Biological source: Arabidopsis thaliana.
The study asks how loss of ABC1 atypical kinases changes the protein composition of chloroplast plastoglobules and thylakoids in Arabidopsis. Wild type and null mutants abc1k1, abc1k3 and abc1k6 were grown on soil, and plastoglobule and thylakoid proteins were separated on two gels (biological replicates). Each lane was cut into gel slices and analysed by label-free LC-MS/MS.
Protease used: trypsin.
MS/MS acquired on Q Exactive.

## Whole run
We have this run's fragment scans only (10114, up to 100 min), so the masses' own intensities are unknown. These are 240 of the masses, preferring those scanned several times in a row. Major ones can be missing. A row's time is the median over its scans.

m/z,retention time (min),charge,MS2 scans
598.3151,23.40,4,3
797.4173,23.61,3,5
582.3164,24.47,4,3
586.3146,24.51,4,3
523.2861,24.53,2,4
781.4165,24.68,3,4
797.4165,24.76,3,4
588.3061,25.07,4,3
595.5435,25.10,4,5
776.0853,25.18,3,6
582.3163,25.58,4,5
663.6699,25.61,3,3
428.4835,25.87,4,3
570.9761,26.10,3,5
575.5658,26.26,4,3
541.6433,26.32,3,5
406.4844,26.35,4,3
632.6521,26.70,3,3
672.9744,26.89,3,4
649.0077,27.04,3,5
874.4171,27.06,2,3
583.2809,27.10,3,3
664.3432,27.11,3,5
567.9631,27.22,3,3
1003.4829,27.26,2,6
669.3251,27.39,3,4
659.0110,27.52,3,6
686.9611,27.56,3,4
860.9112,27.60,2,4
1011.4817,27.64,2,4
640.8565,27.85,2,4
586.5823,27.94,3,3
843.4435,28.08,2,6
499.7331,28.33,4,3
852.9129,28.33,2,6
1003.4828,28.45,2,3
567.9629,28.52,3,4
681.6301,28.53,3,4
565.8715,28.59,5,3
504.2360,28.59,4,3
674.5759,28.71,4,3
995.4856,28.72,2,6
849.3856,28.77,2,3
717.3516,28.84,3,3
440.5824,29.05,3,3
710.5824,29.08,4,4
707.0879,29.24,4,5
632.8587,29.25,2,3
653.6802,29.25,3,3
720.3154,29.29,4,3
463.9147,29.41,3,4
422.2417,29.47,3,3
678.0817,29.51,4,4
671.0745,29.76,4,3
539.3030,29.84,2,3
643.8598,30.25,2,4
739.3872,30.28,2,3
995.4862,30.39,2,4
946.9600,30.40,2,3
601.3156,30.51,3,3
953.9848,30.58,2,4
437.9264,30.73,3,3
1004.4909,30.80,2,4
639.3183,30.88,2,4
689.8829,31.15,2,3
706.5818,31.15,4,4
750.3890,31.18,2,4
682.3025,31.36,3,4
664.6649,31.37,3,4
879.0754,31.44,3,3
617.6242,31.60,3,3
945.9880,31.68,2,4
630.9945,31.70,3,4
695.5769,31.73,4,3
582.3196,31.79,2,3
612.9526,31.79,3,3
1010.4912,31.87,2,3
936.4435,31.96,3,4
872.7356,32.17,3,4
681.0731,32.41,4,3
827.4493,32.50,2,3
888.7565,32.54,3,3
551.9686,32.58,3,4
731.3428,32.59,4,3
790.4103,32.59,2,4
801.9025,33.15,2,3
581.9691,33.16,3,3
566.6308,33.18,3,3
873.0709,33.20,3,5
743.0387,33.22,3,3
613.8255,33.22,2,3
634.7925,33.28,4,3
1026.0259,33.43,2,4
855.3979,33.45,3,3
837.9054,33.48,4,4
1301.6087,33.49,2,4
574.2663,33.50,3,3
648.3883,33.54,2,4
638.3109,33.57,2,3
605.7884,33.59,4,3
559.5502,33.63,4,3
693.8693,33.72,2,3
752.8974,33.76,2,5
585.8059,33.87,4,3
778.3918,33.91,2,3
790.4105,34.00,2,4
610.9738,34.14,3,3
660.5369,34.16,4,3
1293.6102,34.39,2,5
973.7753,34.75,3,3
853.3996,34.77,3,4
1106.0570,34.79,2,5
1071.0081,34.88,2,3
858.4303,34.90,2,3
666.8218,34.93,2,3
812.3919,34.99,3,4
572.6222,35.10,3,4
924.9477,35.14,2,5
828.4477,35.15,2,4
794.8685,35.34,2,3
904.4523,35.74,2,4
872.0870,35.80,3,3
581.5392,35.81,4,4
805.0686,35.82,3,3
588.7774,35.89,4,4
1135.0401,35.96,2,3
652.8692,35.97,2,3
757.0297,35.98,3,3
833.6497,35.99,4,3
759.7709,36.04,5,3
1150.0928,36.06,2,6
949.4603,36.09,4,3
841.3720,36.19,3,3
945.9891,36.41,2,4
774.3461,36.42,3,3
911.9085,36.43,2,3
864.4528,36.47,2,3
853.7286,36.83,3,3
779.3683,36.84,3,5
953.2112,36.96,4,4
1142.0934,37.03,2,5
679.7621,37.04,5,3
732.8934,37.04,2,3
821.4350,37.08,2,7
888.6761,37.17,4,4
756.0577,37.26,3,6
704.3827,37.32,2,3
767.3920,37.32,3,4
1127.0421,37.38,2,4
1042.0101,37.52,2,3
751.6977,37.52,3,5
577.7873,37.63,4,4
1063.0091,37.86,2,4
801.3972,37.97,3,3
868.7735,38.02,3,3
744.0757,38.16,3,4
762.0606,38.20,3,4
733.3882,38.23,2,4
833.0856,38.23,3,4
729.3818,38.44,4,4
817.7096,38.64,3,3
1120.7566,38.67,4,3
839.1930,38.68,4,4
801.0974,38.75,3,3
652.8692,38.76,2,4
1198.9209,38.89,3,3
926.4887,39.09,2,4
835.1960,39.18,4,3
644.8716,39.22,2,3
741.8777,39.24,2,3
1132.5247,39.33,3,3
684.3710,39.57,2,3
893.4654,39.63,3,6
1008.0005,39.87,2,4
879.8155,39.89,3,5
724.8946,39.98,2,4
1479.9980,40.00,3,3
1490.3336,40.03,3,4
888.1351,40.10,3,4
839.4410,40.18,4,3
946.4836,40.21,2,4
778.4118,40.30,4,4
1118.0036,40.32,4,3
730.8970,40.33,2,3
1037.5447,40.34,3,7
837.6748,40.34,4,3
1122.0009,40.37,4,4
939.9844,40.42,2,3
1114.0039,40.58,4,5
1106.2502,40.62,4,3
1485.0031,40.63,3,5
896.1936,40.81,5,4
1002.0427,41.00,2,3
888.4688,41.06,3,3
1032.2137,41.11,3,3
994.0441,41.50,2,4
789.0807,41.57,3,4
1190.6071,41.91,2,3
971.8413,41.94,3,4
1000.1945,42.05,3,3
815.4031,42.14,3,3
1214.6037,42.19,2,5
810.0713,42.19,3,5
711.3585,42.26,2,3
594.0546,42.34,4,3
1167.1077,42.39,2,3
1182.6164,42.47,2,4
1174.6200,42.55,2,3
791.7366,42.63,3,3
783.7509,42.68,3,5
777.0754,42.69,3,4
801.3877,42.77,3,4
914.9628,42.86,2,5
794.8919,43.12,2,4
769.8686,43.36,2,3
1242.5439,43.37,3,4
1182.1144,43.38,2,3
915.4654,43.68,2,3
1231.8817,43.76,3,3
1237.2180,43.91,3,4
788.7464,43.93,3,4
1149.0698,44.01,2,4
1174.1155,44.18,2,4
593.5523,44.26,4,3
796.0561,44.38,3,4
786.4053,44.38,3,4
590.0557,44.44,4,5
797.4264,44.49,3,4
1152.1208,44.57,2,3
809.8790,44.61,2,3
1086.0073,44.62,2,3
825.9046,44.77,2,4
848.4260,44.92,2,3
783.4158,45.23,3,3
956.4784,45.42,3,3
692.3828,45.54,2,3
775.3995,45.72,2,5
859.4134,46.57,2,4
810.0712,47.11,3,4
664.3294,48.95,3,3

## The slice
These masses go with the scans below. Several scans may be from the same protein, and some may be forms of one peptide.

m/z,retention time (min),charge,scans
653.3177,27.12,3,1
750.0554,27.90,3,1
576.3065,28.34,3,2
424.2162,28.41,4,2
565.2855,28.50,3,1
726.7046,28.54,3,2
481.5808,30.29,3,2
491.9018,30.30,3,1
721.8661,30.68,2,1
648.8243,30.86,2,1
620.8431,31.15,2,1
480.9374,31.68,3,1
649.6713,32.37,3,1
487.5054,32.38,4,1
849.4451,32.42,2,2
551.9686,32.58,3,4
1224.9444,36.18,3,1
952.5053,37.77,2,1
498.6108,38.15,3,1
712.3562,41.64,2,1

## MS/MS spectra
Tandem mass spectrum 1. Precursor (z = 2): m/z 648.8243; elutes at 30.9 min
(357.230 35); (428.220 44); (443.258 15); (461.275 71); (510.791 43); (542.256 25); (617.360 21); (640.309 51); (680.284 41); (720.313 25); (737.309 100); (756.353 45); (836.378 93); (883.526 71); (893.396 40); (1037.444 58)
Match: ALQDIDGVSNLK plus an aluminium ion in place of three protons (+23.958 Da), site not determined
Confidence: 90%
Protein: hypothetical protein (AXX17_At5g14380, A0A384L8F9)
Fragment matches:
737.309: b(7)
836.378: b(8)
461.275: y(4)
1037.444: b(10)
640.309: precursor-NH3++
756.353: y(7)
428.220: b(4)
680.284: b(6)
617.360: y(6)
443.258: y(4)-H2O

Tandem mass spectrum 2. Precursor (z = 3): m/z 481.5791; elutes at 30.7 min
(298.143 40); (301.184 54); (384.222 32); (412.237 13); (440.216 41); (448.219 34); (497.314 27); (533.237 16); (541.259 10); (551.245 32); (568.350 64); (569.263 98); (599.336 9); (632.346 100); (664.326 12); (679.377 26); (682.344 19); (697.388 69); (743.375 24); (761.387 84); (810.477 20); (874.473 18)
Match: PSSPAELESLMGPK
Confidence: 75%
Other contenders: PSSPAELEALM[Oxidation]GPK (confidence 10%)
More than one sequence is compatible with the scan.
Protein: Glycine cleavage system H protein 1, mitochondrial (GDH1, P25855), if the peptide is right
Fragment matches for the first candidate:
632.346: y(6)
569.263: b(6)
761.387: y(7)
301.184: y(3)
440.216: b(5)
298.143: PAE internal
551.245: b(6)-H2O
743.375: y(7)-H2O
682.344: b(7)
874.473: y(8)
664.326: b(7)-H2O

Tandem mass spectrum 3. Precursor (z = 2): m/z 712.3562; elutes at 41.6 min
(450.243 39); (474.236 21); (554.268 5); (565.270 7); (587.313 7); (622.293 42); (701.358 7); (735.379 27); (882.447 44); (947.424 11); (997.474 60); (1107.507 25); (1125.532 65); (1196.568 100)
Match: NLAQDFLGDFGAR
Confidence: 99%
Protein: Probable pterin-4-alpha-carbinolamine dehydratase, chloroplastic (ATP1, Q9LU63)
Fragment matches:
1196.568: y(11)
1125.532: y(10)
997.474: y(9)
882.447: y(8)
622.293: y(6)
450.243: y(4)
735.379: y(7)
565.270: y(5)
554.268: y(10)-H2O++

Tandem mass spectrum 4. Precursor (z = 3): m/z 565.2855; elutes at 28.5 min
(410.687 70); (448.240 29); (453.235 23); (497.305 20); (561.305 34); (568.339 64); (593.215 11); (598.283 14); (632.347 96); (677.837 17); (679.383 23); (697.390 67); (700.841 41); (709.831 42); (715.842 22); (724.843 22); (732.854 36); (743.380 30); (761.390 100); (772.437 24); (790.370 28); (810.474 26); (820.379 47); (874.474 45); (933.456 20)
Match: VKPSSPAELEALM[Oxidation]GPK + an aluminium ion in place of three protons (+23.958 Da) (site open)
Confidence: 40%
Other contenders: something else (confidence 60%)
Protein: Glycine cleavage system H protein 3, mitochondrial (GDH3, Q9LQL0), if the peptide is right
Fragment matches:
761.390: y(7)
632.347: y(6)
410.687: b(8)++
697.390: y(7)-CH4SO
820.379: b(8)
874.474: y(8)
561.305: y(5)
743.380: y(7)-H2O
810.474: y(8)-CH4SO
724.843: y(14)-H2O++
497.305: y(5)-CH4SO
933.456: b(9)
598.283: y(11)++
593.215: PSSPAE[Cation:Al] internal

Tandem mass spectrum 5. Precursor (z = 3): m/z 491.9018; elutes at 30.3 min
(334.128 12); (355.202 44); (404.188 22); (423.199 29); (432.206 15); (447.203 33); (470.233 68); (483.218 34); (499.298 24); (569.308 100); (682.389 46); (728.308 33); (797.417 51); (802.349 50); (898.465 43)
Match: GM[Oxidation]EELTDIVDHAK
Confidence: 99%
Protein: NADH dehydrogenase [ubiquinone] 1 alpha subcomplex subunit 6 (At3g12260, Q9LHI0)
Fragment matches:
569.308: y(5)
470.233: y(4)
797.417: y(7)
682.389: y(6)
898.465: y(8)
728.308: b(7)-CH4SO
423.199: VDHA internal

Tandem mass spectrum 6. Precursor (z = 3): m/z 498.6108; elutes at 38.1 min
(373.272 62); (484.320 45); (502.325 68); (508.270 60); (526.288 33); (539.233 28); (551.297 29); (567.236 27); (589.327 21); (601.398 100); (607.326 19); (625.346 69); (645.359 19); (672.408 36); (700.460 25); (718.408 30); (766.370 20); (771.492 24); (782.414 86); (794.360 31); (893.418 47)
Match: VQVSEGVAVVELLK plus an aluminium ion in place of three protons (+23.958 Da), site not determined
Confidence: 40%
Other contenders: something else (confidence 60%)
Protein: hypothetical protein (AXX17_At5g14380, A0A384L8F9), if the peptide is right
Fragment matches:
601.398: y(5)
625.346: y(12)-NH3++
502.325: y(4)
893.418: b(9)
484.320: y(4)-H2O
794.360: b(8)
567.236: b(5)
700.460: y(6)
771.492: y(7)
766.370: a(8)

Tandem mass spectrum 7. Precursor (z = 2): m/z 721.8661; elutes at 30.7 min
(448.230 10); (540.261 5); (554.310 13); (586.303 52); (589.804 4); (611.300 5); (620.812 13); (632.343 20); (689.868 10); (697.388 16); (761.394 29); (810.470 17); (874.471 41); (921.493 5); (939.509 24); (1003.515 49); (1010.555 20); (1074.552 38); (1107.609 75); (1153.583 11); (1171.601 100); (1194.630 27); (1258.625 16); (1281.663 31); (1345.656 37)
Match: PSSPAELESLMGPK
Confidence: 80%
Other contenders: PSSPAELEALM[Oxidation]GPK (confidence 5%)
More than one sequence is compatible with the scan.
Protein: Glycine cleavage system H protein 1, mitochondrial (GDH1, P25855), if the peptide is right
Fragment matches for the first candidate:
1171.601: y(11)
586.303: y(11)++
1003.515: y(9)
874.471: y(8)
1074.552: y(10)
1345.656: y(13)
761.394: y(7)
632.343: y(6)
1258.625: y(12)
620.812: y(12)-H2O++
1153.583: y(11)-H2O

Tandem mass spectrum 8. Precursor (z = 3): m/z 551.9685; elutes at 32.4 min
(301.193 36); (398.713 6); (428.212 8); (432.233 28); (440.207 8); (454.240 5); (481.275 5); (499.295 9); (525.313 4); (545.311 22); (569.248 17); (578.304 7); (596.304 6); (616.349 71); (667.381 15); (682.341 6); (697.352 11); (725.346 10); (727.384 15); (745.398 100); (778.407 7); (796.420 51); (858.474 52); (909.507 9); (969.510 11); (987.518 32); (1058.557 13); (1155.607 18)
Match: VKPSSPAELEALMGPK
Confidence: 99%
Protein: Glycine cleavage system H protein 3, mitochondrial (GDH3, Q9LQL0)
Fragment matches:
745.398: y(7)
616.349: y(6)
858.474: y(8)
796.420: b(8)
987.518: y(9)
432.233: y(4)
545.311: y(5)
1155.607: y(11)
667.381: b(7)
727.384: y(7)-H2O
1058.557: y(10)
697.352: b(14)-NH3++
969.510: y(9)-H2O
909.507: b(9)
499.295: b(5)
578.304: y(11)++
778.407: b(8)-H2O
398.713: b(8)++
481.275: b(5)-H2O

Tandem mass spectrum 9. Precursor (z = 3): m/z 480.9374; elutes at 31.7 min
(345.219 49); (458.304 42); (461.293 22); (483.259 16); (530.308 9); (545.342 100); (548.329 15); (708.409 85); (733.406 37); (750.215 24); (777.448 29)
Match: HIPLSGQYSILGR
Confidence: 99%
Protein: Superoxide dismutase [Cu-Zn] 3 (CSD3, Q9FK60)
Fragment matches:
545.342: y(5)
708.409: y(6)
345.219: y(3)
458.304: y(4)
733.406: b(7)
461.293: b(4)
483.259: PLSGQ internal
548.329: b(5)
530.308: b(5)-H2O

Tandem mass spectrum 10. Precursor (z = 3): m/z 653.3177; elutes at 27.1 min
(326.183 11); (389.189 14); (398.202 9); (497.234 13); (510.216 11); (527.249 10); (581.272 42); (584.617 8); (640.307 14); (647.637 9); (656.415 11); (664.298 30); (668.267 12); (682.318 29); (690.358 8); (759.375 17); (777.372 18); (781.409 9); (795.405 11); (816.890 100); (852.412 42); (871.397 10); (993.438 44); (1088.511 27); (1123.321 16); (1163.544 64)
Match: HEGSVATIGITDHAQDHLG
Confidence: 99%
Protein: Glycine cleavage system H protein 3, mitochondrial (GDH3, Q9LQL0)
Fragment matches:
816.890: b(16)++
1163.544: y(11)
993.438: y(9)
852.412: b(9)
581.272: b(6)
664.298: b(7)-H2O
682.318: b(7)
1088.511: y(10)-H2O
777.372: y(7)
759.375: b(15)++
389.189: y(7)++
640.307: y(6)
795.405: b(8)
326.183: y(3)
647.637: precursor-NH3+++
398.202: b(8)++

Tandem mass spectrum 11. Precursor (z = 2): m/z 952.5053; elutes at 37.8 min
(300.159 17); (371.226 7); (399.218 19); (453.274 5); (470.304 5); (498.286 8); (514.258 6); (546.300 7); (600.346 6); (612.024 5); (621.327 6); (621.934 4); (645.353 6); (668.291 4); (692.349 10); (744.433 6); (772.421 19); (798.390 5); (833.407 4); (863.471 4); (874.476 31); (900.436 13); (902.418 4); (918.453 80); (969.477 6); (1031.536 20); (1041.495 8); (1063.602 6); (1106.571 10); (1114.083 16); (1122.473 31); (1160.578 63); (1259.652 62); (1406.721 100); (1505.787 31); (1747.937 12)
Match: LGEVVFVELPEANSSVSK
Confidence: 99%
Protein: Glycine cleavage system H protein 3, mitochondrial (GDH3, Q9LQL0)
Fragment matches:
1406.721: y(13)
918.453: y(9)
1160.578: y(11)
1259.652: y(12)
1505.787: y(14)
1031.536: y(10)
399.218: b(4)
300.159: b(3)
900.436: y(9)-H2O
692.349: y(7)
498.286: b(5)
645.353: b(6)
621.327: y(6)
744.433: b(7)

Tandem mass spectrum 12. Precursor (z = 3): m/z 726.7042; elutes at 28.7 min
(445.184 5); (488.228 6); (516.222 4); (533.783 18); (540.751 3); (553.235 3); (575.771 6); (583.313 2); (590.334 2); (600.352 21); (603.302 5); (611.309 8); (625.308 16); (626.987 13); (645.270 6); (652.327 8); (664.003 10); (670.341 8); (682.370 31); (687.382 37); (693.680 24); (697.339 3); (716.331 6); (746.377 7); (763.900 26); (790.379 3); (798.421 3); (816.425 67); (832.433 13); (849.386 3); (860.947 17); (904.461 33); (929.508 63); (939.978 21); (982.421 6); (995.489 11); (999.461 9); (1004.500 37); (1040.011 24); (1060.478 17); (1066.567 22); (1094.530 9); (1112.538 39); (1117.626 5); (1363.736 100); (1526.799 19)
Match: VAEASGHYPSLHLESPTQVR
Confidence: 99%
Protein: Probable pterin-4-alpha-carbinolamine dehydratase, chloroplastic (ATP1, Q9LU63)
Fragment matches:
1363.736: y(12)
816.425: y(7)
929.508: y(8)
1112.538: b(11)
687.382: y(6)
1004.500: y(18)++
904.461: y(16)++
682.370: y(12)++
763.900: y(13)++
693.680: y(19)+++
1040.011: y(19)++
1066.567: y(9)
939.978: y(17)++
600.352: y(5)
1526.799: y(13)
533.783: y(9)++
860.947: y(15)++
625.308: b(12)++
832.433: y(14)++
626.987: y(17)+++
995.489: y(18)-H2O++
999.461: b(10)
1094.530: b(11)-H2O
746.377: b(14)++
445.184: SGHY internal
798.421: y(7)-H2O
583.313: y(5)-NH3
590.334: y(10)++

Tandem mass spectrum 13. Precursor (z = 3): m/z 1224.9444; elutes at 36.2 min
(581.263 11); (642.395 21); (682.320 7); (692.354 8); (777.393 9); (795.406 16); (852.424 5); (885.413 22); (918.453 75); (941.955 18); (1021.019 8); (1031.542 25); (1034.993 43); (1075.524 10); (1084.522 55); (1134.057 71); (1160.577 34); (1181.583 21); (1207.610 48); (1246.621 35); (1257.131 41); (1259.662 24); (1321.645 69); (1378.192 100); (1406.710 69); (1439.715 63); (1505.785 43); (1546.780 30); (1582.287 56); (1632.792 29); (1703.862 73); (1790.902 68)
Compared with scan 10, the neutral mass is about 1714.88 Da heavier. Shared peaks include that scan's b(6), b(7), b(8) and b(9). Moved by the same mass, divided by the ion's charge: that scan's y(7)++ to 1246.621 (y(23)++ here).
Match: HEGSVATIGITDHAQDHLGEVVFVELPEANSSVSK
Confidence: 99%
Protein: Glycine cleavage system H protein 3, mitochondrial (GDH3, Q9LQL0)
Fragment matches:
1378.192: b(26)++
918.453: y(9)
1703.862: y(33)++
1134.057: b(22)++
1406.710: y(13)
1321.645: b(25)++
1790.902: y(17)
1439.715: y(27)++
1582.287: y(30)++
1084.522: b(21)++
1207.610: b(23)++
1034.993: b(20)++
1505.785: y(14)
1257.131: b(24)++
1246.621: y(23)++
1160.577: y(11)
1546.780: y(29)++
1632.792: b(16)
1031.542: y(10)
1259.662: y(12)
885.413: b(17)++
1181.583: b(12)
941.955: b(18)++
795.406: b(8)
581.263: b(6)
1075.524: b(21)-H2O++
777.393: b(8)-H2O
1021.019: y(19)++
692.354: y(7)
682.320: b(7)
852.424: b(9)

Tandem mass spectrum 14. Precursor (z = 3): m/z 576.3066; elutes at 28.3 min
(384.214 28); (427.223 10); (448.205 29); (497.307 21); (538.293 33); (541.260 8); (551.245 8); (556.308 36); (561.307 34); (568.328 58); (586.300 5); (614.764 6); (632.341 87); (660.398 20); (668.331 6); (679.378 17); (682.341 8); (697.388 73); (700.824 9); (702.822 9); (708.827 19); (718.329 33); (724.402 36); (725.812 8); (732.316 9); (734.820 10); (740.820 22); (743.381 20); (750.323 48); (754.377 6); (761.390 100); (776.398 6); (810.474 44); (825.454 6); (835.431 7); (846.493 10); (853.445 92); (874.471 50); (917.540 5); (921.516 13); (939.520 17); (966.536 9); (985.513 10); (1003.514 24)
Match: VK[Carbamidomethyl]PSSPAELEALM[Oxidation]GPK
Confidence: 35%
Other contenders: something else (confidence 65%)
Protein: Glycine cleavage system H protein 3, mitochondrial (GDH3, Q9LQL0), if the peptide is right
Fragment matches:
761.390: y(7)
853.445: b(8)
632.341: y(6)
697.388: y(7)-CH4SO
874.471: y(8)
810.474: y(8)-CH4SO
556.308: b(5)
724.402: b(7)
561.307: y(5)
538.293: b(5)-H2O
1003.514: y(9)
497.307: y(5)-CH4SO
743.381: y(7)-H2O
939.520: y(9)-CH4SO
985.513: y(9)-H2O
427.223: b(8)++
966.536: b(9)
835.431: b(8)-H2O
586.300: y(11)++

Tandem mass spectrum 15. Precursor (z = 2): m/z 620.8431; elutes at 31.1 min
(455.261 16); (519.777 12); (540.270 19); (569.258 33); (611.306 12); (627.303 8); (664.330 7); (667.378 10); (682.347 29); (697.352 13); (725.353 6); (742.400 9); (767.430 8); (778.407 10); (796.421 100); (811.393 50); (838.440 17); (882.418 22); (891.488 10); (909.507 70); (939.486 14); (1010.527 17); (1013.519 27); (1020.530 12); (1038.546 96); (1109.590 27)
Compared with scan 8, the neutral mass is about 413.21 Da lighter. Shared peaks include that scan's b(7), b(8) and b(9). Moved by the same mass: that scan's y(11) to 742.400 (y(7) here).
Match: VKPSSPAELEAL
Confidence: 99%
Protein: Glycine cleavage system H protein 3, mitochondrial (GDH3, Q9LQL0)
Fragment matches:
796.421: b(8)
1038.546: b(10)
909.507: b(9)
569.258: PSSPAE internal
1109.590: b(11)
1013.519: y(10)
540.270: PAELE internal
455.261: b(9)++
1020.530: b(10)-H2O
611.306: PAELEA internal
519.777: b(10)++
667.378: b(7)
891.488: b(9)-H2O
778.407: b(8)-H2O
742.400: y(7)

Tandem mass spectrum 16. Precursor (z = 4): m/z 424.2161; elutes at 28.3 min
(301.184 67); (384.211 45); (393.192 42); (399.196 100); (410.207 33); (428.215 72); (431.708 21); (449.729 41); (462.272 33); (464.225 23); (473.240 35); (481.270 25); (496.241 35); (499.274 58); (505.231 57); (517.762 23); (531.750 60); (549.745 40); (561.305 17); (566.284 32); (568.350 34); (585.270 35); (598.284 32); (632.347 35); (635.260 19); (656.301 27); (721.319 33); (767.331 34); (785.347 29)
Match: VKPSSPAELEALM[Oxidation]GPK + an aluminium ion in place of three protons (+23.958 Da) (site open)
Confidence: 40%
Other contenders: something else (confidence 60%)
Protein: Glycine cleavage system H protein 3, mitochondrial (GDH3, Q9LQL0), if the peptide is right
Fragment matches:
301.184: y(3)
531.750: b(10)++
505.231: y(9)-H2O++
632.347: y(6)
767.331: y(7)-H2O
598.284: y(11)++
566.284: y(11)-CH4SO++
785.347: y(7)
481.270: b(5)-H2O
635.260: PAELE[Cation:Al]A internal
561.305: y(5)

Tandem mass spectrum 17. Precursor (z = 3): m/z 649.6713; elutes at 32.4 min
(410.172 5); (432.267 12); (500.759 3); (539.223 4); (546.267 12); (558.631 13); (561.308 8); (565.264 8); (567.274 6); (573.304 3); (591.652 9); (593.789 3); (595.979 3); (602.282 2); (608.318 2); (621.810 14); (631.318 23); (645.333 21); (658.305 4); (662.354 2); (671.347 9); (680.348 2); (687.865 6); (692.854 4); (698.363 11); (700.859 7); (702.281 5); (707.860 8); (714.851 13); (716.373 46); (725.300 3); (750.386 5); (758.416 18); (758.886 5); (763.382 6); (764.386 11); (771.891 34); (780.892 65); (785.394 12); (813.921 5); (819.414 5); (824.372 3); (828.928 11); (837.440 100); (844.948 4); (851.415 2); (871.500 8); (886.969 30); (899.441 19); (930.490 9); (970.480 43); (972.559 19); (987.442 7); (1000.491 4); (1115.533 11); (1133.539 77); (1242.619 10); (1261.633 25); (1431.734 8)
Match: SSVLEGLKYANSHEWVK
Confidence: 99%
Protein: Glycine cleavage system H protein 3, mitochondrial (GDH3, Q9LQL0)
Fragment matches:
837.440: y(14)++
1133.539: y(9)
780.892: y(13)++
716.373: y(12)++
970.480: y(8)
771.891: y(13)-H2O++
886.969: y(15)++
1261.633: y(10)
631.318: y(10)++
899.441: y(7)
558.631: y(14)+++
432.267: y(3)
785.394: y(6)
828.928: y(14)-NH3++
698.363: y(5)
1115.533: y(9)-H2O
591.652: y(15)+++
930.490: y(16)++
561.308: y(4)
1431.734: y(12)
707.860: y(12)-NH3++
567.274: y(9)++
687.865: y(11)++
573.304: b(11)-NH3++
851.415: b(15)++
680.348: y(5)-H2O

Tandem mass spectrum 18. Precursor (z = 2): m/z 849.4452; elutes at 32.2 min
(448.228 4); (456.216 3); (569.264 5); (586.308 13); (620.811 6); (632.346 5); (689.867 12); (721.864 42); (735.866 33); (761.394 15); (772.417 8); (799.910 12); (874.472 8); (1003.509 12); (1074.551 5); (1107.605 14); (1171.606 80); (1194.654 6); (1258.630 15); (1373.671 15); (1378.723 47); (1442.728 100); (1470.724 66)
Match: VK[Formyl]PSSPAELEALM[Oxidation]GPK
Confidence: 40%
Other contenders: VKPS[Formyl]SPAELEALM[Oxidation]GPK (confidence 35%); VKPSS[Formyl]PAELEALM[Oxidation]GPK (confidence 5%); something else (confidence 20%)
The fragments leave the site open.
Protein: Glycine cleavage system H protein 3, mitochondrial (GDH3, Q9LQL0)
Fragment matches for the first candidate:
1442.728: y(14)
1171.606: y(11)
1378.723: y(14)-CH4SO
721.864: y(14)++
761.394: y(7)
1258.630: y(12)
1107.605: y(11)-CH4SO
586.308: y(11)++
799.910: y(15)++
1003.509: y(9)
689.867: y(14)-CH4SO++
874.472: y(8)
620.811: y(12)-H2O++
632.346: y(6)
1074.551: y(10)
448.228: y(4)

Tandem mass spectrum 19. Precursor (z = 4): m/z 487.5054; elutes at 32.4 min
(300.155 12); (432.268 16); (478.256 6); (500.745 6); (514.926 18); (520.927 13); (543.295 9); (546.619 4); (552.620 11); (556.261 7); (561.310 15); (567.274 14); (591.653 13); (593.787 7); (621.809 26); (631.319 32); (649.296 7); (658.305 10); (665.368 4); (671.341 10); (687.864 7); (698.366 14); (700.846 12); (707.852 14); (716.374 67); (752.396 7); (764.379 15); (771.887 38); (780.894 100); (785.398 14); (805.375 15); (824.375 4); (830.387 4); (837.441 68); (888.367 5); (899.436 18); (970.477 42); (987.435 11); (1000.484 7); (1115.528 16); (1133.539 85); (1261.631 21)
Same neutral mass as scan 17, at another charge and at about the same time. Recurring here: scan 17's y(9)++, y(10), y(10)++, y(11)++, y(12)++, y(13)++, y(14)++ and y(15)+++.
Match: SSVLEGLKYANSHEWVK
Confidence: 99%
Protein: Glycine cleavage system H protein 3, mitochondrial (GDH3, Q9LQL0)
Fragment matches:
780.894: y(13)++
1133.539: y(9)
837.441: y(14)++
716.374: y(12)++
970.477: y(8)
771.887: y(13)-H2O++
631.319: y(10)++
1261.631: y(10)
899.436: y(7)
432.268: y(3)
1115.528: y(9)-H2O
561.310: y(4)
707.852: y(12)-NH3++
785.398: y(6)
567.274: y(9)++
698.366: y(5)
520.927: y(13)+++
591.653: y(15)+++
300.155: LEG internal
543.295: y(4)-H2O
687.864: y(11)++

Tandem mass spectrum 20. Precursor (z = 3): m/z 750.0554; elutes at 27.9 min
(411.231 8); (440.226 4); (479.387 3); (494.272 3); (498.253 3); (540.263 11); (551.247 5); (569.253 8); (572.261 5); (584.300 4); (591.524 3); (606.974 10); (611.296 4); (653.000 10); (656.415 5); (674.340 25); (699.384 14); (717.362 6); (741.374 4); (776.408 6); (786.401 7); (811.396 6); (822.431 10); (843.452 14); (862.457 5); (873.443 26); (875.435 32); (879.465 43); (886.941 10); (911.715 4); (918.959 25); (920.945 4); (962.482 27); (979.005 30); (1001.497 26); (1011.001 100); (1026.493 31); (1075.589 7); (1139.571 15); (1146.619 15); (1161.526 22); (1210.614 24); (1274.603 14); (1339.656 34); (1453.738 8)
Against scan 8, the neutral mass is about 594.26 Da heavier. Moved by the same mass, divided by the ion's charge: that scan's y(4) to 1026.493 (y(8) here), y(5) to 1139.571 (y(9) here), y(6) to 1210.614 (y(10) here), y(7) to 1339.656 (y(11) here), y(11)++ to 875.435 (y(15)++ here).
Match: VKPSSPAELEALM[Oxidation]GPK[Carbamidomethyl]EYTK
Confidence: 70%
Other contenders: something else (confidence 30%)
Protein: Glycine cleavage system H protein 3, mitochondrial (GDH3, Q9LQL0), if the peptide is right
Fragment matches:
1011.001: y(18)++
879.465: y(7)
1339.656: y(11)
875.435: y(15)++
1026.493: y(8)
979.005: y(18)-CH4SO++
962.482: y(17)++
918.959: y(16)++
1210.614: y(10)
1139.571: y(9)
1146.619: y(10)-CH4SO
540.263: y(4)
822.431: y(6)
569.253: PSSPAE internal
411.231: y(3)
440.226: y(7)++

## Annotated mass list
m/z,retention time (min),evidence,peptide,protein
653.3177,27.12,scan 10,HEGSVATIGITDHAQDHLG,GDH3
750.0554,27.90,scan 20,VKPSSPAELEALM[Oxidation]GPK[Carbamidomethyl]EYTK (uncertain),"GDH3, if the peptide is right"
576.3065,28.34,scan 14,VK[Carbamidomethyl]PSSPAELEALM[Oxidation]GPK (only a guess),"GDH3, if the peptide is right"
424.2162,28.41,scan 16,VKPSSPAELEALM[Oxidation]GPK + an aluminium ion in place of three protons (+23.958 Da) (site open) (only a guess),"GDH3, if the peptide is right"
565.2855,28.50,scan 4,"VKPSSPAELEALM[Oxidation]GPK plus an aluminium ion in place of three protons (+23.958 Da), site not determined (only a guess)","GDH3, if the peptide is right"
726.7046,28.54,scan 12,VAEASGHYPSLHLESPTQVR,ATP1
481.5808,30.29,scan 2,PSSPAELESLMGPK (uncertain),"GDH1, if the peptide is right"
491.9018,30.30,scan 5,GM[Oxidation]EELTDIVDHAK,At3g12260
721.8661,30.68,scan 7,PSSPAELESLMGPK (uncertain),"GDH1, if the peptide is right"
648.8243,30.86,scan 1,"ALQDIDGVSNLK and an aluminium ion in place of three protons (+23.958 Da), position not fixed by the fragments",hypothetical protein (A0A384L8F9)
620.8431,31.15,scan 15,VKPSSPAELEAL,GDH3
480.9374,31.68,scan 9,HIPLSGQYSILGR,CSD3
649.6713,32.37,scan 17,SSVLEGLKYANSHEWVK,GDH3
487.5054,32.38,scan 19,SSVLEGLKYANSHEWVK,GDH3
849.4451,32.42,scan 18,VK[Formyl]PSSPAELEALM[Oxidation]GPK (site uncertain),GDH3
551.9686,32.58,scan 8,VKPSSPAELEALMGPK,GDH3
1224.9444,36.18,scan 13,HEGSVATIGITDHAQDHLGEVVFVELPEANSSVSK,GDH3
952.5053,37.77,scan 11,LGEVVFVELPEANSSVSK,GDH3
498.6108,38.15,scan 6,VQVSEGVAVVELLK with an aluminium ion in place of three protons (+23.958 Da); the site is not settled (only a guess),"hypothetical protein (A0A384L8F9), if the peptide is right"
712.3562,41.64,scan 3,NLAQDFLGDFGAR,ATP1

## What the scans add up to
- Scans 3 and 12: 2 peptides of Probable pterin-4-alpha-carbinolamine dehydratase, chloroplastic (ATP1, Q9LU63). These scans cover residues 52-64 and 163-182 of its 220 residues.
- Scans 8, 10, 11, 13, 15, 17, 18 and 19: 6 peptides of Glycine cleavage system H protein 3, mitochondrial (GDH3, Q9LQL0). These scans cover residues 36-87 and 138-153 of its 166 residues. Scans 4, 14, 16 and 20 may belong here too.